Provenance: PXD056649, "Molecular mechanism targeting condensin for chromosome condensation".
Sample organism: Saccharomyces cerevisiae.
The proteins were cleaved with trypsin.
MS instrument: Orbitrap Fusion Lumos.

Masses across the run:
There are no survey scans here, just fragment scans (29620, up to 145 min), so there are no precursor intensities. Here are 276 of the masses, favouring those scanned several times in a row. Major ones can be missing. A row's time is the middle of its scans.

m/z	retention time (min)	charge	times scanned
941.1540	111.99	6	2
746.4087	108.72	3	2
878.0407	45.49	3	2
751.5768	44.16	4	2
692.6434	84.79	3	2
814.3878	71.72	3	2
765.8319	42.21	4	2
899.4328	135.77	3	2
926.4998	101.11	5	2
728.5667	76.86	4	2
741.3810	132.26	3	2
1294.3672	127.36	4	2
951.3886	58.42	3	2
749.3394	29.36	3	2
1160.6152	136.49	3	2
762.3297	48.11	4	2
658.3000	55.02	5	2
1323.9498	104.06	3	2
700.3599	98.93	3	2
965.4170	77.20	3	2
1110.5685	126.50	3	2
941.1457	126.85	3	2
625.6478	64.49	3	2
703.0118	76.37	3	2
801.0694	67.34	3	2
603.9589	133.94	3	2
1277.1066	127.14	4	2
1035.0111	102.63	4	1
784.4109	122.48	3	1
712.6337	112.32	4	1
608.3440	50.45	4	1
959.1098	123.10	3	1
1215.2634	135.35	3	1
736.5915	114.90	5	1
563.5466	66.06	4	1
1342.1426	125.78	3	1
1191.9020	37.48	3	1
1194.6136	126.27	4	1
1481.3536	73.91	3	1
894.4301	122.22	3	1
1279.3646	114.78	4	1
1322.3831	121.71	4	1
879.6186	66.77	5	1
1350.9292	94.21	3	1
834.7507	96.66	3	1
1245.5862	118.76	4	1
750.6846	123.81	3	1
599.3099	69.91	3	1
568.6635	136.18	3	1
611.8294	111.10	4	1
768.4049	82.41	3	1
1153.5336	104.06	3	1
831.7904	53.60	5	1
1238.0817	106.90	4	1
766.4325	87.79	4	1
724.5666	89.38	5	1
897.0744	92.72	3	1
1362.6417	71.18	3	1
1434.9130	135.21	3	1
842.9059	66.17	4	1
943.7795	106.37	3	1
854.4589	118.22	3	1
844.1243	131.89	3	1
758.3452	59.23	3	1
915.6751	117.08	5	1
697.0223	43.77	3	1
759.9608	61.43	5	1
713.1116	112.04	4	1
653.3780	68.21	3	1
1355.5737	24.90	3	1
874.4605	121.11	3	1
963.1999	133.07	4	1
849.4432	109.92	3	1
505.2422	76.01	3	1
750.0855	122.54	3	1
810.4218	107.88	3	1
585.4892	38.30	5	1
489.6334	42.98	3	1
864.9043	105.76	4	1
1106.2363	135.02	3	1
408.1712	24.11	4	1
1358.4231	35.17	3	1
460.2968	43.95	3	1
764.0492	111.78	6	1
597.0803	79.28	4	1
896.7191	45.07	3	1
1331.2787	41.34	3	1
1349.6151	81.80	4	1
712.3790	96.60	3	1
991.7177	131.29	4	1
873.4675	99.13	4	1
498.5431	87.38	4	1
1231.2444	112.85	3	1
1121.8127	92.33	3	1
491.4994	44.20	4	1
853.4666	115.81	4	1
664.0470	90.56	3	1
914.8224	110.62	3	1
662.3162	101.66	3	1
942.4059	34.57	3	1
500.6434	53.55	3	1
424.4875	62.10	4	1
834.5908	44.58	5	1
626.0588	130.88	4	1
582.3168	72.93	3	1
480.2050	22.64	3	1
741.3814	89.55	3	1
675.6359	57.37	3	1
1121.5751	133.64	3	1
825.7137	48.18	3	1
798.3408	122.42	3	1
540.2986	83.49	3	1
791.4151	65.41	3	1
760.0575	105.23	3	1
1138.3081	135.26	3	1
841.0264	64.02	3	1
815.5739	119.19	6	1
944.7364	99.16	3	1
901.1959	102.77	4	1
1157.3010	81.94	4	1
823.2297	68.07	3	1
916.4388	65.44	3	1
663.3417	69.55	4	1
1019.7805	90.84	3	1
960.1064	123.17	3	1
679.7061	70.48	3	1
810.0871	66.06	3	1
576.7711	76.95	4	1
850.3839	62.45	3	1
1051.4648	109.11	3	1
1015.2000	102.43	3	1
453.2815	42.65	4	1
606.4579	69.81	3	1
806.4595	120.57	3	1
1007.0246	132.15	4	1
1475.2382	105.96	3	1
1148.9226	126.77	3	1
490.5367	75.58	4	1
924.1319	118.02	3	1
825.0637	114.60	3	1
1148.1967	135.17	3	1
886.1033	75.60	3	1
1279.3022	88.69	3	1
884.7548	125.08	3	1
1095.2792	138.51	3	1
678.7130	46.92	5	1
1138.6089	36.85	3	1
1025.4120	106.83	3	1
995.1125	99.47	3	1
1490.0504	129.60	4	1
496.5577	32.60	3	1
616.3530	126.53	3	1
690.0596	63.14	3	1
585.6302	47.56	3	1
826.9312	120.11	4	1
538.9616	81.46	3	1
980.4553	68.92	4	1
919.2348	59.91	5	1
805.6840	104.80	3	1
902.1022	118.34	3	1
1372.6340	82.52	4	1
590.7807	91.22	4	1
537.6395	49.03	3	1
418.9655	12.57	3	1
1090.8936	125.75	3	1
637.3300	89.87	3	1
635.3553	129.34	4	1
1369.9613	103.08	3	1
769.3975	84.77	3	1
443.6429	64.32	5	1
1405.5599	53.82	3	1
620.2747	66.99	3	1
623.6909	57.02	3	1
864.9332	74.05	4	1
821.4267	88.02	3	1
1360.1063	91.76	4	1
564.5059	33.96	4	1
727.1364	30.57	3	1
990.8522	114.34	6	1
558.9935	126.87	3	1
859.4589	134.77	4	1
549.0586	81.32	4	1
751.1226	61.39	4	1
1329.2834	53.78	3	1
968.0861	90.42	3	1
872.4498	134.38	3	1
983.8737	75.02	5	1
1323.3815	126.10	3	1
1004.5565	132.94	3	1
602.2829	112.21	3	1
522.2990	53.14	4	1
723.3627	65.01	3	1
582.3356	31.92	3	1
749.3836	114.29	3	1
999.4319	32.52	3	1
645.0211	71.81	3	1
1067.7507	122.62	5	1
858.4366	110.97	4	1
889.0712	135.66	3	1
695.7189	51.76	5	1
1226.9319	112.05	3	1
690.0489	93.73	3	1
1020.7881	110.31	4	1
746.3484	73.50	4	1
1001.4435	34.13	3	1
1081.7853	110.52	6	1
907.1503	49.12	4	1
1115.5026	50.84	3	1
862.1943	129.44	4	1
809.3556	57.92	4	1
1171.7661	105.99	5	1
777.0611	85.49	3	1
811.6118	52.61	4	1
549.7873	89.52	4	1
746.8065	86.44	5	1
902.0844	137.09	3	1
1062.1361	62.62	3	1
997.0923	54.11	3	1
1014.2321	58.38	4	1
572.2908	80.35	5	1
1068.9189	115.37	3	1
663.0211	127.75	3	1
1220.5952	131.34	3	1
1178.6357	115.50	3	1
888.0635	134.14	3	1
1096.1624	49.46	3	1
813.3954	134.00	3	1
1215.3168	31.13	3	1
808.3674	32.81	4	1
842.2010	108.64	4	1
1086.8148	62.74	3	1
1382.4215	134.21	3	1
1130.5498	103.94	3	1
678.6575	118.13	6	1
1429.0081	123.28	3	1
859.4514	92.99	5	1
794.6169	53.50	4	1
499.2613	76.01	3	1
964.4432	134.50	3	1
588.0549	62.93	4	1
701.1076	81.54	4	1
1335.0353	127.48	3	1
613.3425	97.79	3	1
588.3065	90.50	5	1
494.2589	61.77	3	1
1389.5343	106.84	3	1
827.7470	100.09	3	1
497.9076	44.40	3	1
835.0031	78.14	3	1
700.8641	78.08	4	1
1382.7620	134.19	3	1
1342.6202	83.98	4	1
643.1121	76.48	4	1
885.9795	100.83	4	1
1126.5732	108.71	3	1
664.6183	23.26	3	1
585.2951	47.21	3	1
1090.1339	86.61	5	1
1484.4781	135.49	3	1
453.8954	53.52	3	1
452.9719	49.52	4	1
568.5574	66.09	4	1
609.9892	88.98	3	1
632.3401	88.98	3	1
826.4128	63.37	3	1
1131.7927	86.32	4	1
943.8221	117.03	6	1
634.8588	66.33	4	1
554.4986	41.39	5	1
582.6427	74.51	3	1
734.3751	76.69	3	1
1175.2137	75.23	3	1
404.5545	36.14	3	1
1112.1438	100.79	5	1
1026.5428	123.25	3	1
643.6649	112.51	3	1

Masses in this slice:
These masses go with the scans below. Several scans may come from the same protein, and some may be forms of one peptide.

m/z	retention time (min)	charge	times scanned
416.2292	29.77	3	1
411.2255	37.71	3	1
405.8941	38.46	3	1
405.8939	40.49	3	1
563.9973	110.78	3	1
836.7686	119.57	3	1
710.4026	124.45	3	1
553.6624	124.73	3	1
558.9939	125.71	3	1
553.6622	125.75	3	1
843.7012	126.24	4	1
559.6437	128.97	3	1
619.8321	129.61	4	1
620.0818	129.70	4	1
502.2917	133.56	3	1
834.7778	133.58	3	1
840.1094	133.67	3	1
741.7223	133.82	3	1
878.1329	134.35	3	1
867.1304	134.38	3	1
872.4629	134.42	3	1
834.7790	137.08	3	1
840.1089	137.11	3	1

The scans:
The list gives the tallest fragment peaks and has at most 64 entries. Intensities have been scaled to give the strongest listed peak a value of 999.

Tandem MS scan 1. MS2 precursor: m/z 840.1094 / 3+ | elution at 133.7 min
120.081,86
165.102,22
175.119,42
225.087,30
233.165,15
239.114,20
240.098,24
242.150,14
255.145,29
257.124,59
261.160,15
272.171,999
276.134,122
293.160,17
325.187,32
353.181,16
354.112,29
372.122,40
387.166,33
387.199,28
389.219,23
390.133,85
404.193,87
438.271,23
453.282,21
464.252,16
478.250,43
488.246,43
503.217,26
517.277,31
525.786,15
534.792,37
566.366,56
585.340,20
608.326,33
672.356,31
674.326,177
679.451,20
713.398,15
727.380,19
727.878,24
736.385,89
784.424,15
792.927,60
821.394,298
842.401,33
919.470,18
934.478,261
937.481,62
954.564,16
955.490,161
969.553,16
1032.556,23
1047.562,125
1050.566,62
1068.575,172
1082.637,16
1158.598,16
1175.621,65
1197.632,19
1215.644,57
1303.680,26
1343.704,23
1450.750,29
Peak annotations:
m/z 120.08: imm F
m/z 175.12: y1
m/z 225.09: b2-H2O
m/z 233.17: internal-IF-CO
m/z 242.15: internal-QL
m/z 255.15: y2-NH3
m/z 257.12: internal-QQ
m/z 261.16: internal-IF
m/z 272.17: y2
m/z 276.13: internal-FQ
m/z 325.19: internal-PNI
m/z 372.12: b3-H2O
m/z 387.20: y3
m/z 389.22: internal-M[Oxidation]LK
m/z 390.13: b3
m/z 404.19: internal-FQQ
m/z 438.27: internal-PNII
m/z 453.28: internal-LKPN
m/z 478.25: b8++
m/z 488.25: y4
m/z 503.22: b4
m/z 517.28: internal-IFQQ
m/z 525.79: b9-H2O++
m/z 534.79: b9++
m/z 585.34: internal-PNIIF
m/z 608.33: b10++
m/z 672.36: b11++
m/z 674.33: y5
m/z 713.40: internal-PNIIFQ
m/z 727.38: b12-H2O++
m/z 727.88: b12-NH3++
m/z 736.39: b12++
m/z 792.93: b13++
m/z 821.39: y6
m/z 842.40: b7
m/z 934.48: y7
m/z 937.48: b8-H2O
m/z 955.49: b8
m/z 1047.56: y8
m/z 1050.57: b9-H2O
m/z 1068.58: b9
m/z 1158.60: y9-NH3
m/z 1175.62: y9
m/z 1197.63: b10-H2O
m/z 1215.64: b10
m/z 1303.68: y10
m/z 1343.70: b11
m/z 1450.75: y11
Peptide candidates:
1. [Acetyl]-EAM[Oxidation]LKPNIIFQQLLFWTDPR | possible, 45%
2. something unlisted | possible, 55%

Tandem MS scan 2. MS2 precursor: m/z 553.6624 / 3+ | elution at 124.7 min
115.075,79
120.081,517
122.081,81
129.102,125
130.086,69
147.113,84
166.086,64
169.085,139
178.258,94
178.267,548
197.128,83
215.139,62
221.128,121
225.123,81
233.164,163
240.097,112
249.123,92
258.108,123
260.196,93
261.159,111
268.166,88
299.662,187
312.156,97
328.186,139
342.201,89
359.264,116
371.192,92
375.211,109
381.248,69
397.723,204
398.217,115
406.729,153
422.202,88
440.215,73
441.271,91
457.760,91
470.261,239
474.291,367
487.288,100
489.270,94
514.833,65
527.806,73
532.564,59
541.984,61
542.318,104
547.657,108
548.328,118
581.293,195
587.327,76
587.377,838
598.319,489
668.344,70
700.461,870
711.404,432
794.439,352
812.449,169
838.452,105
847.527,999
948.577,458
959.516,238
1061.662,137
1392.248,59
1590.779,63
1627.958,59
Peak annotations:
m/z 120.08: imm F
m/z 129.10: y1-H2O
m/z 130.09: y1-NH3
m/z 147.11: y1
m/z 197.13: internal-LT-H2O
m/z 215.14: internal-LT
m/z 221.13: internal-TF-CO
m/z 233.16: internal-FL-CO
m/z 249.12: internal-TF
m/z 260.20: y2
m/z 261.16: internal-FL
m/z 299.66: b5++
m/z 328.19: internal-IDV
m/z 342.20: internal-LID
m/z 359.26: y3
m/z 371.19: b3
m/z 397.72: b7-H2O++
m/z 398.22: b7-NH3++
m/z 406.73: b7++
m/z 441.27: internal-LIDV
m/z 470.26: b4
m/z 474.29: y4
m/z 489.27: internal-FLID
m/z 547.66: p-H2O+++
m/z 581.29: b5-NH3
m/z 587.38: y5
m/z 598.32: b5
m/z 700.46: y6
m/z 711.40: b6
m/z 794.44: b7-H2O
m/z 812.45: b7
m/z 847.53: y7
m/z 948.58: y8
m/z 959.52: b8
m/z 1061.66: y9
Peptide candidates:
1. [Delta:H(2)C(2)]-KDTVQLTFLIDVLK | likely, 70%
2. something unlisted | unlikely, 30%

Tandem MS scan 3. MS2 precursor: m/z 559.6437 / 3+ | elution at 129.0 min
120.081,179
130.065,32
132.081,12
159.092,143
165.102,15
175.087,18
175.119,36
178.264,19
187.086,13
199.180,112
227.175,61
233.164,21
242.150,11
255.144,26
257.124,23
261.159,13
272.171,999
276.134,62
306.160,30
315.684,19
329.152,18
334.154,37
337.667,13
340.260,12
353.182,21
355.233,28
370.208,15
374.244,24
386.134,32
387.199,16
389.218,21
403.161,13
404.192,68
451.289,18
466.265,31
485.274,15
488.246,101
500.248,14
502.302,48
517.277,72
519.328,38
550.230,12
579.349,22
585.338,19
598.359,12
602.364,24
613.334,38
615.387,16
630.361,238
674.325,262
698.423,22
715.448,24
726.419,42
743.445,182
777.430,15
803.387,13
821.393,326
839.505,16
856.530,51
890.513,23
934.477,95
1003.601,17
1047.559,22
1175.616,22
Peak annotations:
m/z 120.08: imm F
m/z 159.09: imm W
m/z 175.12: y1
m/z 199.18: a2
m/z 227.18: b2
m/z 233.16: internal-IF-CO
m/z 242.15: internal-QL
m/z 255.14: y2-NH3
m/z 257.12: internal-QQ
m/z 261.16: internal-IF
m/z 272.17: y2
m/z 276.13: internal-FQ
m/z 306.16: internal-FW-CO
m/z 329.15: y5-NH3++
m/z 334.15: internal-FW
m/z 337.67: y5++
m/z 355.23: internal-QLL
m/z 370.21: internal-QQL
m/z 374.24: b3
m/z 387.20: y3
m/z 389.22: internal-IFQ
m/z 403.16: internal-WTD
m/z 404.19: internal-FQQ
m/z 485.27: b4-NH3
m/z 488.25: y4
m/z 502.30: b4
m/z 517.28: internal-IFQQ
m/z 550.23: internal-FWTD
m/z 602.36: a5
m/z 613.33: b5-NH3
m/z 630.36: b5
m/z 674.33: y5
m/z 715.45: a6
m/z 726.42: b6-NH3
m/z 743.45: b6
m/z 803.39: y6-H2O
m/z 821.39: y6
m/z 839.51: b7-NH3
m/z 856.53: b7
m/z 934.48: y7
m/z 1003.60: b8
m/z 1047.56: y8
m/z 1175.62: y9
Peptide candidates:
1. IIFQQLLFWTDPR | confident, 99%

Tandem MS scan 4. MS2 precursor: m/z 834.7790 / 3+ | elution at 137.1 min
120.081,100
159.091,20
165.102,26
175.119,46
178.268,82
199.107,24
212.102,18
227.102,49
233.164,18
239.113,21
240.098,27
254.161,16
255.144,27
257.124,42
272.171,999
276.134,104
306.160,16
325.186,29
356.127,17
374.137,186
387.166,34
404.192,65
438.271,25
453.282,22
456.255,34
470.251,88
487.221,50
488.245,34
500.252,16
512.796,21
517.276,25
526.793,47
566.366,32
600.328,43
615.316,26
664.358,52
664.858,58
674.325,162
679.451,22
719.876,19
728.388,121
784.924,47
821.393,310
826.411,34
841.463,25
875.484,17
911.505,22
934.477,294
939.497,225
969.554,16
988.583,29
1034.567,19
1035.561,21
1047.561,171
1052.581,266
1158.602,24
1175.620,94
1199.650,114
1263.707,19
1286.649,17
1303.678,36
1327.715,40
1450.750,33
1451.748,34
Compared with scan 3, this peptide measures about 825.41 Da heavier. Recurring here: that scan's y1, y2, y4, y5, y6, y7, y8 and y9. Moved by the same mass: scan 3's b2 to 1052.58 (b9 here), b3 to 1199.65 (b10 here), b4 to 1327.72 (b11 here).
Peak annotations:
m/z 120.08: imm F
m/z 159.09: imm W
m/z 175.12: y1
m/z 199.11: a2
m/z 212.10: internal-PN
m/z 227.10: b2
m/z 254.16: y2-H2O
m/z 255.14: y2-NH3
m/z 257.12: internal-QQ
m/z 272.17: y2
m/z 276.13: internal-FQ
m/z 325.19: internal-PNI
m/z 356.13: b3-H2O
m/z 374.14: b3
m/z 404.19: internal-FQQ
m/z 438.27: internal-PNII
m/z 453.28: internal-LKPN
m/z 470.25: b8++
m/z 487.22: b4
m/z 488.25: y4
m/z 517.28: internal-IFQQ
m/z 526.79: b9++
m/z 600.33: b10++
m/z 615.32: b5
m/z 664.36: b11++
m/z 664.86: b11++ iso1
m/z 674.33: y5
m/z 719.88: b12-NH3++
m/z 728.39: b12++
m/z 784.92: b13++
m/z 821.39: y6
m/z 826.41: b7
m/z 841.46: b14++
m/z 911.51: a8
m/z 934.48: y7
m/z 939.50: b8
m/z 988.58: b9-CH4SO
m/z 1034.57: b9-H2O
m/z 1035.56: b9-NH3
m/z 1047.56: y8
m/z 1052.58: b9
m/z 1158.60: y9-NH3
m/z 1175.62: y9
m/z 1199.65: b10
m/z 1263.71: b11-CH4SO
m/z 1286.65: y10-NH3
m/z 1303.68: y10
m/z 1327.72: b11
m/z 1450.75: y11
m/z 1451.75: y11 iso1
Peptide candidates:
1. [Delta:H(2)C(2)]-EAM[Oxidation]LKPNIIFQQLLFWTDPR | likely, 65%
2. something unlisted | unlikely, 35%

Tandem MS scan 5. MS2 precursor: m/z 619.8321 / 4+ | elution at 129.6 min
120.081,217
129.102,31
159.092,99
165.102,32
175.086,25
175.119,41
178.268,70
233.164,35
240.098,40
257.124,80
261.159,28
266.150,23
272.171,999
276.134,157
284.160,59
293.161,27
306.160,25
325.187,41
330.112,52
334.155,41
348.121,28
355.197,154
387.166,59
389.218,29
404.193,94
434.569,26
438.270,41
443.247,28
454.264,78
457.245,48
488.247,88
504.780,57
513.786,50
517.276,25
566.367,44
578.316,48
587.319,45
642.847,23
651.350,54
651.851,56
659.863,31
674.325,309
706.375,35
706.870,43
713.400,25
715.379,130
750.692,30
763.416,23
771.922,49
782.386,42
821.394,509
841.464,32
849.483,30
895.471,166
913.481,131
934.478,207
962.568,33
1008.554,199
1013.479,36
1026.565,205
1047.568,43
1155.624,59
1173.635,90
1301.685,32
Relative to scan 3, this peptide measures about 799.39 Da heavier. The peaks in common include scan 3's y1, y2, y4, y5, y6, y7 and y8. Shifted by that mass: that scan's b2 to 1026.57 (b9 here), b3 to 1173.64 (b10 here), b4 to 1301.69 (b11 here).
Peak annotations:
m/z 120.08: imm F
m/z 159.09: imm W
m/z 175.12: y1
m/z 233.16: internal-IF-CO
m/z 257.12: internal-QQ
m/z 261.16: internal-IF
m/z 272.17: y2
m/z 276.13: internal-FQ
m/z 306.16: internal-FW-CO
m/z 325.19: internal-PNI
m/z 330.11: b3-H2O
m/z 334.16: internal-FW
m/z 348.12: b3
m/z 389.22: internal-IFQ
m/z 404.19: internal-FQQ
m/z 438.27: internal-PNII
m/z 457.25: b8++
m/z 488.25: y4
m/z 504.78: b9-H2O++
m/z 513.79: b9++
m/z 517.28: internal-IFQQ
m/z 578.32: b10-H2O++
m/z 587.32: b10++
m/z 651.35: b11++
m/z 651.85: b11++ iso1
m/z 674.33: y5
m/z 706.38: b12-H2O++
m/z 706.87: b12-NH3++
m/z 713.40: internal-PNIIFQ
m/z 715.38: b12++
m/z 771.92: b13++
m/z 782.39: b7-H2O
m/z 821.39: y6
m/z 849.48: b8-CH4SO
m/z 895.47: b8-H2O
m/z 913.48: b8
m/z 934.48: y7
m/z 962.57: b9-CH4SO
m/z 1008.55: y16++
m/z 1026.57: b9
m/z 1047.57: y8
m/z 1155.62: b10-H2O
m/z 1173.64: b10
m/z 1301.69: b11
Peptide candidates:
1. EAM[Oxidation]LKPNIIFQQLLFWTDPR | confident, 99%

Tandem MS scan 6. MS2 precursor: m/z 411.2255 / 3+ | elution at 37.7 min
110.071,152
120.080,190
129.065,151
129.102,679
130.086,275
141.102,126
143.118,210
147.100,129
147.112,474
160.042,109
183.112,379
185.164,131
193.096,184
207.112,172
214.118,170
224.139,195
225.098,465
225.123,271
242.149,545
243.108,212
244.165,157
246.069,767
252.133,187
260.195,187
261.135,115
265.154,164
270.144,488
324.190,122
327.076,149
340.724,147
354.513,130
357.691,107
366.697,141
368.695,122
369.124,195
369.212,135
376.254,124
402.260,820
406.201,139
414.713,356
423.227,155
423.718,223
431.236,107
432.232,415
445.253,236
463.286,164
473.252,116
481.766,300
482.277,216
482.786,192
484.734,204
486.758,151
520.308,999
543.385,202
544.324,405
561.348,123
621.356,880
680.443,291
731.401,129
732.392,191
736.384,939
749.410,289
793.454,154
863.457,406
Peak annotations:
m/z 129.07: a1
m/z 129.10: y1-H2O
m/z 130.09: y1-NH3
m/z 147.11: y1
m/z 242.15: a2
m/z 252.13: b2-H2O
m/z 270.14: b2
m/z 366.70: y7-NH3++
m/z 369.21: b3
m/z 376.25: y3
m/z 423.23: y8-H2O++
m/z 423.72: y8-NH3++
m/z 432.23: y8++
m/z 463.29: y4
m/z 473.25: y9-NH3++
m/z 481.77: y9++
m/z 520.31: y5
m/z 621.36: y6
m/z 731.40: y7-H2O
m/z 732.39: y7-NH3
m/z 749.41: y7
m/z 863.46: y8
Peptide candidates:
1. [Acetyl]-NLVNQTGSTKK | probable, 85%
2. something unlisted | unlikely, 15%

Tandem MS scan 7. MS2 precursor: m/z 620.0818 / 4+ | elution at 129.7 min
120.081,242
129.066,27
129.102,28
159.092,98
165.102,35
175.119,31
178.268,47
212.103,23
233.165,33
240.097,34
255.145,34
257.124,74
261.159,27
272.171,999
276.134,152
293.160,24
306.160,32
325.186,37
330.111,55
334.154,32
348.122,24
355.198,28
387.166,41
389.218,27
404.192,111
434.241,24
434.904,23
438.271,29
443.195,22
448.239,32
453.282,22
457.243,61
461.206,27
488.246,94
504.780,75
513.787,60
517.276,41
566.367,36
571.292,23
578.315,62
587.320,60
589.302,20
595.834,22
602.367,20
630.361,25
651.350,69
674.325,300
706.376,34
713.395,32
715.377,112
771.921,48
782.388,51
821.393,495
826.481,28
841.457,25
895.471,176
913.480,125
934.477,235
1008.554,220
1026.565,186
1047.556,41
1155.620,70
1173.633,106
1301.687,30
Peak annotations:
m/z 120.08: imm F
m/z 159.09: imm W
m/z 175.12: y1
m/z 212.10: internal-PN
m/z 233.17: internal-IF-CO
m/z 255.15: y2-NH3
m/z 257.12: internal-QQ
m/z 261.16: internal-IF
m/z 272.17: y2
m/z 276.13: internal-FQ
m/z 306.16: internal-FW-CO
m/z 325.19: internal-PNI
m/z 330.11: b3-H2O
m/z 334.15: internal-FW
m/z 348.12: b3
m/z 389.22: internal-M[Oxidation]LK
m/z 404.19: internal-FQQ
m/z 438.27: internal-PNII
m/z 443.20: b4-H2O
m/z 448.24: b8-H2O++
m/z 453.28: internal-LKPN
m/z 457.24: b8++
m/z 461.21: b4
m/z 488.25: y4
m/z 504.78: b9-H2O++
m/z 513.79: b9++
m/z 517.28: internal-IFQQ
m/z 571.29: b5-H2O
m/z 578.32: b10-H2O++
m/z 587.32: b10++
m/z 589.30: b5
m/z 651.35: b11++
m/z 674.33: y5
m/z 706.38: b12-H2O++
m/z 713.40: internal-PNIIFQ
m/z 715.38: b12++
m/z 771.92: b13++
m/z 782.39: b7-H2O
m/z 821.39: y6
m/z 895.47: b8-H2O
m/z 913.48: b8
m/z 934.48: y7
m/z 1008.55: y16++
m/z 1026.57: b9
m/z 1047.56: y8
m/z 1155.62: b10-H2O
m/z 1173.63: b10
m/z 1301.69: b11
Peptide candidates:
1. EAM[Oxidation]LKPNIIFQQLLFWTDPR picked at isotope +1 | confident, 99%

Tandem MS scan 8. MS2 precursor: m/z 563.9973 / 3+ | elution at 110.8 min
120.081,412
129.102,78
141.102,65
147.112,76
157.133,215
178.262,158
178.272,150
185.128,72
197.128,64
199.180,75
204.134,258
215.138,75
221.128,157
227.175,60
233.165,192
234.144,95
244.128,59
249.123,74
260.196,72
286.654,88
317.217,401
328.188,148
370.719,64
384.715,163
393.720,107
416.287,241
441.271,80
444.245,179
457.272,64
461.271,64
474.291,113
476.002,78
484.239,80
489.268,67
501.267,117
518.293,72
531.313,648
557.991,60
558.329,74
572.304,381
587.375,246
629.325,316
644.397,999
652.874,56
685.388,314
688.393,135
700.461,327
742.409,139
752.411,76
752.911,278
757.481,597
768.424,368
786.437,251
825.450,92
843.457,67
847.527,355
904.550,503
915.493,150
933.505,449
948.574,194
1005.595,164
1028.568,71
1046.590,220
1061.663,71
Peak annotations:
m/z 120.08: imm F
m/z 197.13: internal-LT-H2O
m/z 199.18: internal-LI-CO
m/z 204.13: y1
m/z 215.14: internal-LT
m/z 221.13: internal-TF-CO
m/z 227.18: internal-LI
m/z 244.13: b2
m/z 249.12: internal-TF
m/z 286.65: b5++
m/z 317.22: y2
m/z 328.19: internal-IDV
m/z 384.72: b7-H2O++
m/z 393.72: b7++
m/z 416.29: y3
m/z 441.27: internal-LIDV
m/z 444.25: b4
m/z 489.27: internal-FLID
m/z 531.31: y4
m/z 557.99: p-H2O+++
m/z 558.33: p-H2O+++ iso1
m/z 572.30: b5
m/z 644.40: y5
m/z 685.39: b6
m/z 757.48: y6
m/z 768.42: b7-H2O
m/z 786.44: b7
m/z 904.55: y7
m/z 915.49: b8-H2O
m/z 933.51: b8
m/z 1005.60: y8
m/z 1028.57: b9-H2O
m/z 1046.59: b9
Peptide candidates:
1. KDTVQLTFLIDVLK[Carbamidomethyl] | likely, 75%
2. something unlisted | unlikely, 25%

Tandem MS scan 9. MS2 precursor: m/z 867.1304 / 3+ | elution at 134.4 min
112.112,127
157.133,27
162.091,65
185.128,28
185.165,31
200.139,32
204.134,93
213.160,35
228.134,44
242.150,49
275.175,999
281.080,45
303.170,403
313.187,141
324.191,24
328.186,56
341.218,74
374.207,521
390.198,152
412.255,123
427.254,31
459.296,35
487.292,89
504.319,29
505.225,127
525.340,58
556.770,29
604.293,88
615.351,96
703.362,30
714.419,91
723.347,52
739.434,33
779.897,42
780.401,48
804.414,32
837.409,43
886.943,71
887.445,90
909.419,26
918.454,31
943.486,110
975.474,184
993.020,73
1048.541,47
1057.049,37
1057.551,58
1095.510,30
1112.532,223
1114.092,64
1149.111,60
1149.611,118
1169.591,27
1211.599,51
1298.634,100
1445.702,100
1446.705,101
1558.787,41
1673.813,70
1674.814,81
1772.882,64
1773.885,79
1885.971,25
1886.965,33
Peak annotations:
m/z 157.13: internal-IA-CO
m/z 162.09: a1
m/z 185.13: internal-IA
m/z 185.17: internal-VI-CO
m/z 200.14: internal-QV-CO
m/z 204.13: y2
m/z 213.16: internal-VI
m/z 228.13: internal-QV
m/z 242.15: internal-LQ
m/z 275.18: a2
m/z 303.17: b2
m/z 313.19: internal-ALQ
m/z 328.19: internal-IVD
m/z 341.22: internal-LQV
m/z 374.21: b3
m/z 390.20: y4
m/z 412.26: internal-ALQV
m/z 427.25: internal-VIVD
m/z 459.30: a4
m/z 487.29: b4
m/z 505.23: y5
m/z 556.77: y11++
m/z 604.29: y6
m/z 615.35: b5
m/z 703.36: y7
m/z 714.42: b6
m/z 779.90: y15++
m/z 780.40: y15++ iso1
m/z 804.41: y8
m/z 837.41: y16++
m/z 886.94: y17++
m/z 887.45: y17++ iso1
m/z 918.45: y9
m/z 943.49: y18++
m/z 975.47: y10
m/z 993.02: y19++
m/z 1048.54: y20-NH3++
m/z 1057.05: y20++
m/z 1057.55: y20++ iso1
m/z 1095.51: y11-NH3
m/z 1112.53: y11
m/z 1149.11: y22++
m/z 1149.61: y22++ iso1
m/z 1211.60: y12
m/z 1298.63: y13
m/z 1445.70: y14
m/z 1446.71: y14 iso1
m/z 1558.79: y15
m/z 1673.81: y16
m/z 1674.81: y16 iso1
m/z 1772.88: y17
m/z 1773.89: y17 iso1
m/z 1885.97: y18
m/z 1886.97: y18 iso1
Peptide candidates:
1. [Delta:H(2)C(2)]-YIALQVIVDIFSVHGNTVVDGEGK | probable, 85%
2. something unlisted | unlikely, 15%

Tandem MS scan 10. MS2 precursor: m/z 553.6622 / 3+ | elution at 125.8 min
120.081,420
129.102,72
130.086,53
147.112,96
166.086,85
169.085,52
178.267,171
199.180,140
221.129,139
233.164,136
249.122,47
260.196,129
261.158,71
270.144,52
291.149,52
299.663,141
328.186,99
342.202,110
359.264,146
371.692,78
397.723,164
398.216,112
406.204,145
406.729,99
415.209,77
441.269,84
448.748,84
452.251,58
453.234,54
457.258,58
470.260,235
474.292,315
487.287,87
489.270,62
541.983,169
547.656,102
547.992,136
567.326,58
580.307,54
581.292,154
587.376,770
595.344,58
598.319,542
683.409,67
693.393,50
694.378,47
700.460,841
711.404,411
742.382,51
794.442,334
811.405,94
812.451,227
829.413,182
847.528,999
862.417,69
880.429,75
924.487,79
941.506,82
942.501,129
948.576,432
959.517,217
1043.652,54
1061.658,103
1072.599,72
Peak annotations:
m/z 120.08: imm F
m/z 129.10: y1-H2O
m/z 130.09: y1-NH3
m/z 147.11: y1
m/z 221.13: internal-TF-CO
m/z 233.16: internal-FL-CO
m/z 249.12: internal-TF
m/z 260.20: y2
m/z 261.16: internal-FL
m/z 270.14: b2
m/z 291.15: b5-NH3++
m/z 299.66: b5++
m/z 328.19: internal-IDV
m/z 342.20: internal-LID
m/z 359.26: y3
m/z 397.72: b7-H2O++
m/z 398.22: b7-NH3++
m/z 406.73: b7++
m/z 441.27: internal-LIDV
m/z 452.25: b4-H2O
m/z 453.23: b4-NH3
m/z 470.26: b4
m/z 474.29: y4
m/z 489.27: internal-FLID
m/z 547.66: p-H2O+++
m/z 547.99: p-H2O+++ iso1
m/z 580.31: b5-H2O
m/z 581.29: b5-NH3
m/z 587.38: y5
m/z 598.32: b5
m/z 683.41: a6
m/z 693.39: b6-H2O
m/z 694.38: b6-NH3
m/z 700.46: y6
m/z 711.40: b6
m/z 794.44: b7-H2O
m/z 812.45: b7
m/z 847.53: y7
m/z 941.51: b8-H2O
m/z 942.50: b8-NH3
m/z 948.58: y8
m/z 959.52: b8
m/z 1043.65: y9-H2O
m/z 1061.66: y9
m/z 1072.60: b9
Peptide candidates:
1. [Delta:H(2)C(2)]-KDTVQLTFLIDVLK | probable, 85%
2. something unlisted | unlikely, 15%

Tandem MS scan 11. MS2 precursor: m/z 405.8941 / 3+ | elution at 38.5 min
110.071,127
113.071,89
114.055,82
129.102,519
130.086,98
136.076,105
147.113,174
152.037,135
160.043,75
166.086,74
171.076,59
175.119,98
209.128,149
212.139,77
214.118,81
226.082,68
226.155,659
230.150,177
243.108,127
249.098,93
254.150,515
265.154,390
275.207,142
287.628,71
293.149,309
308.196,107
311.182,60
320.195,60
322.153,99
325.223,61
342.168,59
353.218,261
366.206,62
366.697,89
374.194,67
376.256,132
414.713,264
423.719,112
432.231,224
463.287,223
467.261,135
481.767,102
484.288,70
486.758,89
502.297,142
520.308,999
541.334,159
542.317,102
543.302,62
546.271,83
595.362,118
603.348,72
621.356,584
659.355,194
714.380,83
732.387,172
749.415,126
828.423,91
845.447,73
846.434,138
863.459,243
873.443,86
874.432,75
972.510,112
Relative to scan 6, this peptide measures about 15.99 Da lighter. Shared peaks include scan 6's y3, y4, y5, y6, y7, y8, y8++ and y9++. Shifted by that mass: that scan's b2 to 254.15, b3 to 353.22.
Peak annotations:
m/z 113.07: a1
m/z 129.10: y1-H2O
m/z 130.09: y1-NH3
m/z 147.11: y1
m/z 212.14: internal-TK-H2O
m/z 214.12: internal-VN
m/z 226.16: a2
m/z 230.15: internal-TK
m/z 243.11: internal-NQ
m/z 254.15: b2
m/z 275.21: y2
m/z 311.18: y6++
m/z 325.22: a3
m/z 353.22: b3
m/z 366.21: y7-H2O++
m/z 366.70: y7-NH3++
m/z 376.26: y3
m/z 423.72: y8-NH3++
m/z 432.23: y8++
m/z 463.29: y4
m/z 467.26: b4
m/z 481.77: y9++
m/z 502.30: y5-H2O
m/z 520.31: y5
m/z 603.35: y6-H2O
m/z 621.36: y6
m/z 732.39: y7-NH3
m/z 749.42: y7
m/z 845.45: y8-H2O
m/z 846.43: y8-NH3
m/z 863.46: y8
Peptide candidates:
1. [Delta:H(2)C(2)]-NLVNQTGSTKK | probable, 90%

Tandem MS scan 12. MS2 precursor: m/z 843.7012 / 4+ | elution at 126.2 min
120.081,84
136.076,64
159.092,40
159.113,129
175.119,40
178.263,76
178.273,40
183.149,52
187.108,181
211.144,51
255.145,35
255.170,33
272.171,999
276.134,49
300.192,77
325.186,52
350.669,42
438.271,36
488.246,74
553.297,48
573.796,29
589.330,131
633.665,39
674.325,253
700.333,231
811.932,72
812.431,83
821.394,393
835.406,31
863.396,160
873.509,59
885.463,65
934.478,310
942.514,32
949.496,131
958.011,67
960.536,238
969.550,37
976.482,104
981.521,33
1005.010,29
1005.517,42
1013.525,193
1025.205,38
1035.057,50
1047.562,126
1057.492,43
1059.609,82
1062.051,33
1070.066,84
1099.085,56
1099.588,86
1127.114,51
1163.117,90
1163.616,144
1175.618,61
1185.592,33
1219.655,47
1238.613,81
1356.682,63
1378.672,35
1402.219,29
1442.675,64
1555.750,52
Relative to scan 5, this peptide measures about 895.48 Da heavier. Recurring here: that scan's y1, y2, y4, y5, y6, y7 and y8. Moved by the same mass, divided by the ion's charge: scan 5's b10++ to 1035.06 (b18++ here), b11++ to 1099.09 (b19++ here), b12++ to 1163.12 (b20++ here), b13++ to 1219.66 (b21++ here).
Peak annotations:
m/z 120.08: imm F
m/z 159.09: imm W
m/z 159.11: a2
m/z 175.12: y1
m/z 183.15: internal-IP-CO
m/z 187.11: b2
m/z 211.14: internal-IP
m/z 255.15: y2-NH3
m/z 272.17: y2
m/z 276.13: internal-FQ
m/z 300.19: b3
m/z 325.19: internal-PNI
m/z 438.27: internal-PNII
m/z 488.25: y4
m/z 674.33: y5
m/z 821.39: y6
m/z 934.48: y7
m/z 949.50: y23+++
m/z 1035.06: b18++
m/z 1047.56: y8
m/z 1099.09: b19++
m/z 1099.59: b19++ iso1
m/z 1163.12: b20++
m/z 1163.62: b20++ iso1
m/z 1175.62: y9
m/z 1219.66: b21++
m/z 1356.68: b12
Peptide candidates:
1. SVIPEVDREAM[Oxidation]LKPNIIFQQLLFWTDPR | probable, 90%

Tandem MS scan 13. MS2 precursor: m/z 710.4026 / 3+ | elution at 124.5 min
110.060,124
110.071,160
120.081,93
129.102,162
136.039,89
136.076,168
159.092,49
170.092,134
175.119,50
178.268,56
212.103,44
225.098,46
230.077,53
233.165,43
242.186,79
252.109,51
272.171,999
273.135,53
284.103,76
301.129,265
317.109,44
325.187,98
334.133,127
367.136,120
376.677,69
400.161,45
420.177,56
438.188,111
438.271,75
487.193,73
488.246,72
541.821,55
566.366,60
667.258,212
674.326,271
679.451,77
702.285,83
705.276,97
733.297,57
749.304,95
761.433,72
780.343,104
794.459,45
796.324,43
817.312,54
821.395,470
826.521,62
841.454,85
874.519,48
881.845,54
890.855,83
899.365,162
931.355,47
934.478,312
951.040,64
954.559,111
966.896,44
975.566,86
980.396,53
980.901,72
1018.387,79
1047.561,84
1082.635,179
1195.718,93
Relative to scan 3, the neutral mass is about 452.28 Da heavier. Shared peaks include scan 3's y1, y2, y4, y5, y6, y7 and y8. Moved by the same mass: scan 3's b2 to 679.45 (b6 here), b3 to 826.52 (b7 here), b5 to 1082.64 (b9 here), b6 to 1195.72 (b10 here).
Peak annotations:
m/z 120.08: imm F
m/z 159.09: imm W
m/z 175.12: y1
m/z 212.10: internal-PN
m/z 242.19: b2
m/z 272.17: y2
m/z 325.19: internal-PNI
m/z 438.27: internal-PNII
m/z 488.25: y4
m/z 541.82: b9++
m/z 566.37: b5
m/z 674.33: y5
m/z 679.45: b6
m/z 821.40: y6
m/z 826.52: b7
m/z 934.48: y7
m/z 1047.56: y8
m/z 1082.64: b9
m/z 1195.72: b10
Peptide candidates:
1. LKPNIIFQQLLFWTDPR | confident, 99%

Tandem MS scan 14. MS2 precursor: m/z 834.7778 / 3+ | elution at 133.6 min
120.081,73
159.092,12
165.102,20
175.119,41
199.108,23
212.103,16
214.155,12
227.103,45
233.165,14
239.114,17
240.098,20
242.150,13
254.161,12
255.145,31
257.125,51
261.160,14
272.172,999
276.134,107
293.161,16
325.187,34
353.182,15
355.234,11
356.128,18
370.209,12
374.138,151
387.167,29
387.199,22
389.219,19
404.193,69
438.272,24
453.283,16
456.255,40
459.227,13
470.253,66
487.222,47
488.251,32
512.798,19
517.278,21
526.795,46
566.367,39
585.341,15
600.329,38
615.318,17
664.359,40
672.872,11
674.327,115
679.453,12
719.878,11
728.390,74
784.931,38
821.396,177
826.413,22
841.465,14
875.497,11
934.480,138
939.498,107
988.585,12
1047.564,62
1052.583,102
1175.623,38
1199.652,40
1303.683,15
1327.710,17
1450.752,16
Against scan 5, the neutral mass is about 26.01 Da heavier. Shared peaks include scan 5's y1, y2, y4, y5, y6, y7 and y8. Moved by the same mass, divided by the ion's charge: scan 5's b3 to 374.14, b8 to 939.50, b8++ to 470.25, b9 to 1052.58, b9++ to 526.80.
Peak annotations:
m/z 120.08: imm F
m/z 159.09: imm W
m/z 175.12: y1
m/z 199.11: a2
m/z 212.10: internal-PN
m/z 214.16: internal-QL-CO
m/z 227.10: b2
m/z 233.17: internal-IF-CO
m/z 242.15: internal-QL
m/z 254.16: y2-H2O
m/z 255.15: y2-NH3
m/z 257.13: internal-QQ
m/z 261.16: internal-IF
m/z 272.17: y2
m/z 276.13: internal-FQ
m/z 325.19: internal-PNI
m/z 355.23: internal-QLL
m/z 356.13: b3-H2O
m/z 370.21: internal-QQL
m/z 374.14: b3
m/z 387.20: y3
m/z 389.22: internal-M[Oxidation]LK
m/z 404.19: internal-FQQ
m/z 438.27: internal-PNII
m/z 453.28: internal-LKPN
m/z 459.23: y7-NH3++
m/z 470.25: b8++
m/z 487.22: b4
m/z 488.25: y4
m/z 517.28: internal-IFQQ
m/z 526.80: b9++
m/z 585.34: internal-PNIIF
m/z 600.33: b10++
m/z 615.32: b5
m/z 664.36: b11++
m/z 674.33: y5
m/z 719.88: b12-NH3++
m/z 728.39: b12++
m/z 784.93: b13++
m/z 821.40: y6
m/z 826.41: b7
m/z 841.47: b14++
m/z 875.50: b8-CH4SO
m/z 934.48: y7
m/z 939.50: b8
m/z 988.59: b9-CH4SO
m/z 1047.56: y8
m/z 1052.58: b9
m/z 1175.62: y9
m/z 1199.65: b10
m/z 1303.68: y10
m/z 1327.71: b11
m/z 1450.75: y11
Peptide candidates:
1. [Delta:H(2)C(2)]-EAM[Oxidation]LKPNIIFQQLLFWTDPR | likely, 80%
2. something unlisted | unlikely, 20%

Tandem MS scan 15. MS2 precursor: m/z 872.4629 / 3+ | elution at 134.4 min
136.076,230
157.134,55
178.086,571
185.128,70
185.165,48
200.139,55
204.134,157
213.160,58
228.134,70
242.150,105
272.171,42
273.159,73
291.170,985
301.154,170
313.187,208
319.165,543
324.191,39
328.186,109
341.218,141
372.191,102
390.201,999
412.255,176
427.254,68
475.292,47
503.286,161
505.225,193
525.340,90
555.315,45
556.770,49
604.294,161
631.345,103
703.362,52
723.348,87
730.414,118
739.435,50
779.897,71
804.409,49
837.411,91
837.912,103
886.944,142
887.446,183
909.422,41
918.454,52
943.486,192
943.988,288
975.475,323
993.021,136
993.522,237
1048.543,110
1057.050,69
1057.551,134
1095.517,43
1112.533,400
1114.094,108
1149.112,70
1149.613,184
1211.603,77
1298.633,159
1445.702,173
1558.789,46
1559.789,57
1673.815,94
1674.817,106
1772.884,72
Against scan 9, the neutral mass is about 16.00 Da heavier. Shared peaks include scan 9's y16, y16++, y17, y17++, y18++, y19++, y20++ and y22++. Moved by the same mass: scan 9's b2 to 319.17, b3 to 390.20, b4 to 503.29, b5 to 631.35, b6 to 730.41.
Peak annotations:
m/z 136.08: imm Y
m/z 157.13: internal-IA-CO
m/z 178.09: a1
m/z 185.13: internal-IA
m/z 185.17: internal-VI-CO
m/z 200.14: internal-QV-CO
m/z 204.13: y2
m/z 213.16: internal-VI
m/z 228.13: internal-QV
m/z 242.15: internal-LQ
m/z 291.17: a2
m/z 301.15: b2-H2O
m/z 313.19: internal-ALQ
m/z 319.17: b2
m/z 328.19: internal-IVD
m/z 341.22: internal-LQV
m/z 372.19: b3-H2O
m/z 390.20: b3
m/z 412.26: internal-ALQV
m/z 427.25: internal-VIVD
m/z 475.29: a4
m/z 503.29: b4
m/z 505.23: y5
m/z 556.77: y11++
m/z 604.29: y6
m/z 631.35: b5
m/z 703.36: y7
m/z 723.35: y14++
m/z 730.41: b6
m/z 779.90: y15++
m/z 804.41: y8
m/z 837.41: y16++
m/z 837.91: y16++ iso1
m/z 886.94: y17++
m/z 887.45: y17++ iso1
m/z 918.45: y9
m/z 943.49: y18++
m/z 943.99: y18++ iso1
m/z 975.48: y10
m/z 993.02: y19++
m/z 993.52: y19++ iso1
m/z 1048.54: y20-NH3++
m/z 1057.05: y20++
m/z 1057.55: y20++ iso1
m/z 1112.53: y11
m/z 1149.11: y22++
m/z 1149.61: y22++ iso1
m/z 1211.60: y12
m/z 1298.63: y13
m/z 1445.70: y14
m/z 1558.79: y15
m/z 1559.79: y15 iso1
m/z 1673.82: y16
m/z 1674.82: y16 iso1
m/z 1772.88: y17
Peptide candidates:
1. [Acetyl]-YIALQVIVDIFSVHGNTVVDGEGK | likely, 75%
2. something unlisted | unlikely, 25%

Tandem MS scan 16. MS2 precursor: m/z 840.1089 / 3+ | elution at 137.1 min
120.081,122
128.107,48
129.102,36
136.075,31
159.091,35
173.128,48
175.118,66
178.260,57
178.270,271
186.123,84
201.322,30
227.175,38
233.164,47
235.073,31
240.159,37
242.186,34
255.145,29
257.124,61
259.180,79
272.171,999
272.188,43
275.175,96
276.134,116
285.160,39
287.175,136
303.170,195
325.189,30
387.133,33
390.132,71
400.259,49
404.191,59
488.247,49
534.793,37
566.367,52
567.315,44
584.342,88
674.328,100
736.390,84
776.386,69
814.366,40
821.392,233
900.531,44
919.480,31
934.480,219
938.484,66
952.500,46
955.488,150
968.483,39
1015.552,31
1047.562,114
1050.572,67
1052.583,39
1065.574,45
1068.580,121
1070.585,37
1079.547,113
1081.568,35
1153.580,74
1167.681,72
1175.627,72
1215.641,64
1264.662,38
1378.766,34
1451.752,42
Against scan 5, this peptide measures about 42.01 Da heavier. The peaks in common include that scan's y1, y2, y4, y5, y6, y7 and y8. Moved by the same mass, divided by the ion's charge: that scan's b3 to 390.13, b8 to 955.49, b9 to 1068.58, b9++ to 534.79, b10 to 1215.64.
Peak annotations:
m/z 120.08: imm F
m/z 159.09: imm W
m/z 175.12: y1
m/z 227.18: internal-II
m/z 242.19: internal-LK
m/z 255.15: y2-NH3
m/z 257.12: internal-QQ
m/z 272.17: y2
m/z 276.13: internal-FQ
m/z 325.19: internal-PNI
m/z 390.13: b3
m/z 404.19: internal-FQQ
m/z 488.25: y4
m/z 534.79: b9++
m/z 567.32: b5-CH4SO
m/z 674.33: y5
m/z 736.39: b12++
m/z 821.39: y6
m/z 934.48: y7
m/z 955.49: b8
m/z 1047.56: y8
m/z 1050.57: b9-H2O
m/z 1068.58: b9
m/z 1175.63: y9
m/z 1215.64: b10
Peptide candidates:
1. [Acetyl]-EAM[Oxidation]LKPNIIFQQLLFWTDPR | probable, 85%
2. something unlisted | unlikely, 15%

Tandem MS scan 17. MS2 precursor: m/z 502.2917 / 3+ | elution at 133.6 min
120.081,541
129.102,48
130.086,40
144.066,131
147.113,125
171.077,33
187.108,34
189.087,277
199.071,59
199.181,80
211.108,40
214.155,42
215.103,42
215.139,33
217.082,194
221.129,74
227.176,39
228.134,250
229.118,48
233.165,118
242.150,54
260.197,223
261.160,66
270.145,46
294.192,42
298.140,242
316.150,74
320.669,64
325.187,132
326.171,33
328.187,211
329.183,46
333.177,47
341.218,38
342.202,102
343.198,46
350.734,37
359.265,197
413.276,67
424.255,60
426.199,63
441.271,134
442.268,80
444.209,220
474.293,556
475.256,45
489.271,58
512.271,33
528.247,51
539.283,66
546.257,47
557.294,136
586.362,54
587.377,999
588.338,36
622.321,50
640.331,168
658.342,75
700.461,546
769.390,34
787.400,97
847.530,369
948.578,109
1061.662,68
Relative to scan 10, the neutral mass is about 154.11 Da lighter. Recurring here: scan 10's y2, y3, y4, y5, y6, y7, y8 and y9. Moved by the same mass: that scan's b4 to 316.15 (b3 here), b5 to 444.21 (b4 here), b6 to 557.29 (b5 here), b7 to 658.34 (b6 here).
Peak annotations:
m/z 120.08: imm F
m/z 129.10: y1-H2O
m/z 130.09: y1-NH3
m/z 147.11: y1
m/z 187.11: internal-DV-CO
m/z 189.09: a2
m/z 199.07: b2-H2O
m/z 199.18: internal-LI-CO
m/z 214.16: internal-QL-CO
m/z 215.10: internal-DV
m/z 215.14: internal-LT
m/z 217.08: b2
m/z 227.18: internal-LI
m/z 228.13: internal-VQ
m/z 229.12: internal-ID
m/z 233.17: internal-FL-CO
m/z 242.15: internal-QL
m/z 260.20: y2
m/z 261.16: internal-FL
m/z 294.19: y5++
m/z 298.14: b3-H2O
m/z 316.15: b3
m/z 325.19: internal-QLT-H2O
m/z 328.19: internal-IDV
m/z 329.18: internal-TVQ
m/z 341.22: internal-VQL
m/z 342.20: internal-LID
m/z 343.20: internal-QLT
m/z 350.73: y6++
m/z 359.27: y3
m/z 426.20: b4-H2O
m/z 441.27: internal-LIDV
m/z 442.27: internal-TVQL
m/z 444.21: b4
m/z 474.29: y4
m/z 489.27: internal-FLID
m/z 539.28: b5-H2O
m/z 557.29: b5
m/z 586.36: y10-H2O++
m/z 587.38: y5
m/z 640.33: b6-H2O
m/z 658.34: b6
m/z 700.46: y6
m/z 787.40: b7-H2O
m/z 847.53: y7
m/z 948.58: y8
m/z 1061.66: y9
Peptide candidates:
1. DTVQLTFLIDVLK | confident, 99%

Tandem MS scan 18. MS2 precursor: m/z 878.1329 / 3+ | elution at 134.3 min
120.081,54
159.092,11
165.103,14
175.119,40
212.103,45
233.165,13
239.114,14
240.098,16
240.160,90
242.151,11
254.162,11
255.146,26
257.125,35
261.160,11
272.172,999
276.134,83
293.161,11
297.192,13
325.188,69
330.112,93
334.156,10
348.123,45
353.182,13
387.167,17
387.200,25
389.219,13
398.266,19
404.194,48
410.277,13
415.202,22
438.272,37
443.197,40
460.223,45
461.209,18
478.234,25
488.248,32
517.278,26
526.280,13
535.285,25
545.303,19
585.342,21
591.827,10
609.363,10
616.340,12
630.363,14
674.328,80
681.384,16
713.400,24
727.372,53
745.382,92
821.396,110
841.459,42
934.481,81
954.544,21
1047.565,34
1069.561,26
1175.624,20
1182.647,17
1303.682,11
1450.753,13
Relative to scan 5, the neutral mass is about 156.08 Da heavier. Recurring here: scan 5's y1, y2, y4, y5, y6, y7 and y8.
Peak annotations:
m/z 120.08: imm F
m/z 159.09: imm W
m/z 175.12: y1
m/z 212.10: internal-PN
m/z 233.17: internal-IF-CO
m/z 242.15: internal-QL
m/z 254.16: y2-H2O
m/z 255.15: y2-NH3
m/z 257.13: internal-QQ
m/z 261.16: internal-IF
m/z 272.17: y2
m/z 276.13: internal-FQ
m/z 325.19: internal-PNI
m/z 330.11: internal-EAM[Oxidation]-H2O
m/z 334.16: internal-FW
m/z 348.12: internal-EAM[Oxidation]
m/z 387.20: y3
m/z 389.22: internal-M[Oxidation]LK
m/z 404.19: internal-FQQ
m/z 438.27: internal-PNII
m/z 461.21: internal-EAM[Oxidation]L
m/z 488.25: y4
m/z 517.28: internal-IFQQ
m/z 585.34: internal-PNIIF
m/z 674.33: y5
m/z 713.40: internal-PNIIFQ
m/z 821.40: y6
m/z 841.46: b14-NH3++
m/z 934.48: y7
m/z 1047.57: y8
m/z 1175.62: y9
m/z 1303.68: y10
m/z 1450.75: y11
Peptide candidates:
1. REAM[Oxidation]LKPNIIFQQLLFWTDPR | probable, 90%

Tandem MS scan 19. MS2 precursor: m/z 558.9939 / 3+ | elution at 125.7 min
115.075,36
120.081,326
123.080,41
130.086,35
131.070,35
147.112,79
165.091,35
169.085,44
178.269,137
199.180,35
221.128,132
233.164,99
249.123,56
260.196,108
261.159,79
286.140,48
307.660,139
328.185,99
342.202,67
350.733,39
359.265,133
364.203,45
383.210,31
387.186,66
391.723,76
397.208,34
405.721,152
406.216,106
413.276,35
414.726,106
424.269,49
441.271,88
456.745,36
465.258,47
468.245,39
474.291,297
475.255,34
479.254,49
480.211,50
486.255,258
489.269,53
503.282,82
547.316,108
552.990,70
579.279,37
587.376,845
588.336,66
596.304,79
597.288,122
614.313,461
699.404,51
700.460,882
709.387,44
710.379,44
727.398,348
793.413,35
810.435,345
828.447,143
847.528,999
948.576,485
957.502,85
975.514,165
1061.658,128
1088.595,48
Relative to scan 10, the neutral mass is about 16.00 Da heavier. Recurring here: that scan's y2, y3, y4, y5, y6, y7, y8 and y9. Moved by the same mass, divided by the ion's charge: scan 10's b2 to 286.14, b4 to 486.26, b5 to 614.31, b5++ to 307.66, b6 to 727.40.
Peak annotations:
m/z 120.08: imm F
m/z 130.09: y1-NH3
m/z 147.11: y1
m/z 221.13: internal-TF-CO
m/z 233.16: internal-FL-CO
m/z 249.12: internal-TF
m/z 260.20: y2
m/z 261.16: internal-FL
m/z 286.14: b2
m/z 307.66: b5++
m/z 328.19: internal-IDV
m/z 342.20: internal-LID
m/z 350.73: y6++
m/z 359.27: y3
m/z 364.20: b6++
m/z 387.19: b3
m/z 405.72: b7-H2O++
m/z 406.22: b7-NH3++
m/z 414.73: b7++
m/z 424.27: y7++
m/z 441.27: internal-LIDV
m/z 468.25: b4-H2O
m/z 474.29: y4
m/z 479.25: b8-H2O++
m/z 486.26: b4
m/z 489.27: internal-FLID
m/z 552.99: p-H2O+++
m/z 587.38: y5
m/z 596.30: b5-H2O
m/z 597.29: b5-NH3
m/z 614.31: b5
m/z 699.40: a6
m/z 700.46: y6
m/z 709.39: b6-H2O
m/z 727.40: b6
m/z 810.44: b7-H2O
m/z 828.45: b7
m/z 847.53: y7
m/z 948.58: y8
m/z 957.50: b8-H2O
m/z 975.51: b8
m/z 1061.66: y9
m/z 1088.60: b9
Peptide candidates:
1. [Acetyl]-KDTVQLTFLIDVLK | probable, 85%
2. something unlisted | unlikely, 15%

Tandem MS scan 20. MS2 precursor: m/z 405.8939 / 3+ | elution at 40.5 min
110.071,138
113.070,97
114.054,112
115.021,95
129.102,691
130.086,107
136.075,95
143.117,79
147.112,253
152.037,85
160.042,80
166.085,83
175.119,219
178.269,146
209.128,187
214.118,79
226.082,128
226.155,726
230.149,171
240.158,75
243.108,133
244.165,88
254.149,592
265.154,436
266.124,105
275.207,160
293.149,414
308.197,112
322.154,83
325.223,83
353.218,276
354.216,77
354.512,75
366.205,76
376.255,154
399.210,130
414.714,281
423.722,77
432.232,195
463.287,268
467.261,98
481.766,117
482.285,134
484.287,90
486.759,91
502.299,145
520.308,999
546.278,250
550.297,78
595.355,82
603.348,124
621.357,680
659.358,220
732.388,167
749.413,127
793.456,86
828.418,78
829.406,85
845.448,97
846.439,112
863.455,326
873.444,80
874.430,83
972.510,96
Same precursor as scan 11, but 2 min later. Shared peaks include scan 11's y3, y4, y5, y6, y7, y8, y8++ and y9++.
Peak annotations:
m/z 113.07: a1
m/z 129.10: y1-H2O
m/z 130.09: y1-NH3
m/z 147.11: y1
m/z 214.12: internal-VN
m/z 226.16: a2
m/z 230.15: internal-TK
m/z 243.11: internal-NQ
m/z 254.15: b2
m/z 275.21: y2
m/z 325.22: a3
m/z 353.22: b3
m/z 366.21: y7-H2O++
m/z 376.26: y3
m/z 423.72: y8-NH3++
m/z 432.23: y8++
m/z 463.29: y4
m/z 467.26: b4
m/z 481.77: y9++
m/z 502.30: y5-H2O
m/z 520.31: y5
m/z 603.35: y6-H2O
m/z 621.36: y6
m/z 732.39: y7-NH3
m/z 749.41: y7
m/z 845.45: y8-H2O
m/z 863.46: y8
Peptide candidates:
1. [Delta:H(2)C(2)]-NLVNQTGSTKK | probable, 90%

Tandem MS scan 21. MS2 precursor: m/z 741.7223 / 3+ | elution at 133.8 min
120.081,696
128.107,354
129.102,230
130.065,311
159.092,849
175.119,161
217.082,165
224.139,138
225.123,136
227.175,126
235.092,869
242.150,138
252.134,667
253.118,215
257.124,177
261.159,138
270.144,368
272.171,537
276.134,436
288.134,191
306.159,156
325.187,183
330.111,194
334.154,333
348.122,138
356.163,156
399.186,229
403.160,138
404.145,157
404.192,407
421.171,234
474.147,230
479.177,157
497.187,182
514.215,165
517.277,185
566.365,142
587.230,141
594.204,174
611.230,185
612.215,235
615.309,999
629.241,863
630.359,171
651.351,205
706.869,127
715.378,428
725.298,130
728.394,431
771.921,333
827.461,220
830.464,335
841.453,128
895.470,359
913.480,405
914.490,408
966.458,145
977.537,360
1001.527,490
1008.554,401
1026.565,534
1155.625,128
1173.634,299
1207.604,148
Relative to scan 5, the neutral mass is about 253.15 Da lighter. The peaks in common include that scan's b3, b8, b9, b10, b11++, b12++ and b13++. Moved by the same mass: scan 5's y4 to 235.09 (y2 here), y5 to 421.17 (y3 here).
Peak annotations:
m/z 120.08: imm F
m/z 159.09: imm W
m/z 217.08: y2-H2O
m/z 235.09: y2
m/z 325.19: internal-PNI
m/z 330.11: b3-H2O
m/z 348.12: b3
m/z 403.16: y3-H2O
m/z 404.19: internal-FQQ
m/z 421.17: y3
m/z 517.28: internal-IFQQ
m/z 651.35: b11++
m/z 706.87: b12-NH3++
m/z 715.38: b12++
m/z 771.92: b13++
m/z 895.47: b8-H2O
m/z 913.48: b8
m/z 914.49: b8 iso1
m/z 1008.55: b9-H2O
m/z 1026.57: b9
m/z 1155.63: b10-H2O
m/z 1173.63: b10
Peptide candidates:
1. EAM[Oxidation]LKPNIIFQQLLFWTD | confident, 99%

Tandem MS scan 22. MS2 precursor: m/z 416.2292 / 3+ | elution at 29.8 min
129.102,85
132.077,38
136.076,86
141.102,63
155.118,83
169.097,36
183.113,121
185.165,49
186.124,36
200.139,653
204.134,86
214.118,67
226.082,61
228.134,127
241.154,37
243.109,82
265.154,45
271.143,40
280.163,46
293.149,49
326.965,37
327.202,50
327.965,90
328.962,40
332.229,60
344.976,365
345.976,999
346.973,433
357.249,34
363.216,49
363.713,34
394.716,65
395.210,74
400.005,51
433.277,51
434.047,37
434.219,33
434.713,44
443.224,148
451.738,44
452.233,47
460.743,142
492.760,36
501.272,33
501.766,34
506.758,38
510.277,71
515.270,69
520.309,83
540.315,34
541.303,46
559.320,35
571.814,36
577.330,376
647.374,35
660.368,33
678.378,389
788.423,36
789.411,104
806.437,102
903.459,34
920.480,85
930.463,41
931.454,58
Peak annotations:
m/z 129.10: y1-H2O
m/z 186.12: internal-VN-CO
m/z 200.14: a2
m/z 214.12: internal-VN
m/z 228.13: b2
m/z 243.11: internal-NQ
m/z 280.16: y5-H2O++
m/z 327.20: b3
m/z 332.23: y2
m/z 394.72: y7-H2O++
m/z 395.21: y7-NH3++
m/z 433.28: y3
m/z 443.22: internal-VNQT
m/z 451.74: y8-H2O++
m/z 452.23: y8-NH3++
m/z 460.74: y8++
m/z 501.27: y9-H2O++
m/z 501.77: y9-NH3++
m/z 510.28: y9++
m/z 520.31: y4
m/z 559.32: y5-H2O
m/z 577.33: y5
m/z 660.37: y6-H2O
m/z 678.38: y6
m/z 788.42: y7-H2O
m/z 789.41: y7-NH3
m/z 806.44: y7
m/z 903.46: y8-NH3
m/z 920.48: y8
Peptide candidates:
1. NLVNQTGSTK[Carbamidomethyl]K | possible, 50%
2. NLVNQTGSTKK[Carbamidomethyl] | unlikely, 25%
3. something unlisted | unlikely, 25%

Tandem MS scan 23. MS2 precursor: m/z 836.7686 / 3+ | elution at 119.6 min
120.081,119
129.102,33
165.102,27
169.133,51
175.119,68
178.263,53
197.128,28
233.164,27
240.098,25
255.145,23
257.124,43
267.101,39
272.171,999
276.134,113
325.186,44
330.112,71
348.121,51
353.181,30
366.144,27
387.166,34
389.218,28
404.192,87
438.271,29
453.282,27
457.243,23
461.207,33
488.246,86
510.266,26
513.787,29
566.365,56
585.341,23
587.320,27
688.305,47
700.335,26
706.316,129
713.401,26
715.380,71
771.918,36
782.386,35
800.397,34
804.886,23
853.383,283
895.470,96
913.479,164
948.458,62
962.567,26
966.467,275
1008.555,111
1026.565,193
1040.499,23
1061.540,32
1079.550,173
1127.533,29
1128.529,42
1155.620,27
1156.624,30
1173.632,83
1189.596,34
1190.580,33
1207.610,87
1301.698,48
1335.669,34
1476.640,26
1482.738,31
Relative to scan 5, the neutral mass is about 31.98 Da heavier. The peaks in common include that scan's b10, b10++, b11, b12++, b13++, y1, y2 and y4. Shifted by that mass: that scan's y5 to 706.32, y6 to 853.38, y7 to 966.47, y8 to 1079.55.
Peak annotations:
m/z 120.08: imm F
m/z 175.12: y1
m/z 255.15: y2-NH3
m/z 257.12: internal-QQ
m/z 272.17: y2
m/z 276.13: internal-FQ
m/z 325.19: internal-PNI
m/z 330.11: b3-H2O
m/z 348.12: b3
m/z 366.14: internal-FW[Dioxidation]
m/z 389.22: internal-IFQ
m/z 404.19: internal-FQQ
m/z 438.27: internal-PNII
m/z 453.28: internal-LKPN
m/z 457.24: b8++
m/z 461.21: b4
m/z 488.25: y4
m/z 513.79: b9++
m/z 585.34: internal-PNIIF
m/z 587.32: b10++
m/z 688.31: y5-H2O
m/z 706.32: y5
m/z 713.40: internal-PNIIFQ
m/z 715.38: b12++
m/z 771.92: b13++
m/z 782.39: b7-H2O
m/z 800.40: b7
m/z 853.38: y6
m/z 895.47: b8-H2O
m/z 913.48: b8
m/z 948.46: y7-H2O
m/z 962.57: b9-CH4SO
m/z 966.47: y7
m/z 1008.56: b9-H2O
m/z 1026.57: b9
m/z 1079.55: y8
m/z 1155.62: b10-H2O
m/z 1156.62: b10-H2O iso1
m/z 1173.63: b10
m/z 1189.60: y9-H2O
m/z 1190.58: y9-NH3
m/z 1207.61: y9
m/z 1301.70: b11
m/z 1335.67: y10
m/z 1482.74: y11
Peptide candidates:
1. EAM[Oxidation]LKPNIIFQQLLFW[Dioxidation]TDPR | probable, 90%

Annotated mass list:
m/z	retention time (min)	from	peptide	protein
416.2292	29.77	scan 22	NLVNQTGSTK[Carbamidomethyl]K (only a guess)	YCG1, if the peptide is right
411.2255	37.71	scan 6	[Acetyl]-NLVNQTGSTKK	YCG1
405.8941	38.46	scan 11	[Delta:H(2)C(2)]-NLVNQTGSTKK	YCG1
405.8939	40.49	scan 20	[Delta:H(2)C(2)]-NLVNQTGSTKK	YCG1
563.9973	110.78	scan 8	KDTVQLTFLIDVLK[Carbamidomethyl] (uncertain)	YCG1, if the peptide is right
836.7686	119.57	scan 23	EAM[Oxidation]LKPNIIFQQLLFW[Dioxidation]TDPR	YCG1
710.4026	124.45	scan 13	LKPNIIFQQLLFWTDPR	YCG1
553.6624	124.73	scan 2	[Delta:H(2)C(2)]-KDTVQLTFLIDVLK (uncertain)	YCG1, if the peptide is right
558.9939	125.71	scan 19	[Acetyl]-KDTVQLTFLIDVLK	YCG1
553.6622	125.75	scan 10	[Delta:H(2)C(2)]-KDTVQLTFLIDVLK	YCG1
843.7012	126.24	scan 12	SVIPEVDREAM[Oxidation]LKPNIIFQQLLFWTDPR	YCG1
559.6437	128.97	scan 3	IIFQQLLFWTDPR	YCG1
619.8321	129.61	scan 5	EAM[Oxidation]LKPNIIFQQLLFWTDPR	YCG1
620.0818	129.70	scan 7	EAM[Oxidation]LKPNIIFQQLLFWTDPR picked at isotope +1	YCG1
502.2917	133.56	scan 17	DTVQLTFLIDVLK	YCG1
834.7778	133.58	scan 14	[Delta:H(2)C(2)]-EAM[Oxidation]LKPNIIFQQLLFWTDPR (uncertain)	YCG1, if the peptide is right
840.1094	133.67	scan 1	[Acetyl]-EAM[Oxidation]LKPNIIFQQLLFWTDPR (only a guess)	YCG1, if the peptide is right
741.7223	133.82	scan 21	EAM[Oxidation]LKPNIIFQQLLFWTD	YCG1
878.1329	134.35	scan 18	REAM[Oxidation]LKPNIIFQQLLFWTDPR	YCG1
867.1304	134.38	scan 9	[Delta:H(2)C(2)]-YIALQVIVDIFSVHGNTVVDGEGK	YCG1
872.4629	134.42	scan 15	[Acetyl]-YIALQVIVDIFSVHGNTVVDGEGK (uncertain)	YCG1, if the peptide is right
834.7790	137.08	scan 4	[Delta:H(2)C(2)]-EAM[Oxidation]LKPNIIFQQLLFWTDPR (uncertain)	YCG1, if the peptide is right
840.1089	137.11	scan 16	[Acetyl]-EAM[Oxidation]LKPNIIFQQLLFWTDPR	YCG1

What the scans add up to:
- Scans 3, 5, 6, 7, 9, 10, 11, 12, 13, 16, 17, 18, 19, 20, 21 and 23: 10 peptides of Condensin complex subunit 3 (YCG1, Q06680). These scans cover residues 657-680 and 786-837 of its 1035 residues. Scans 1, 2, 4, 8, 14, 15 and 22 may belong here too.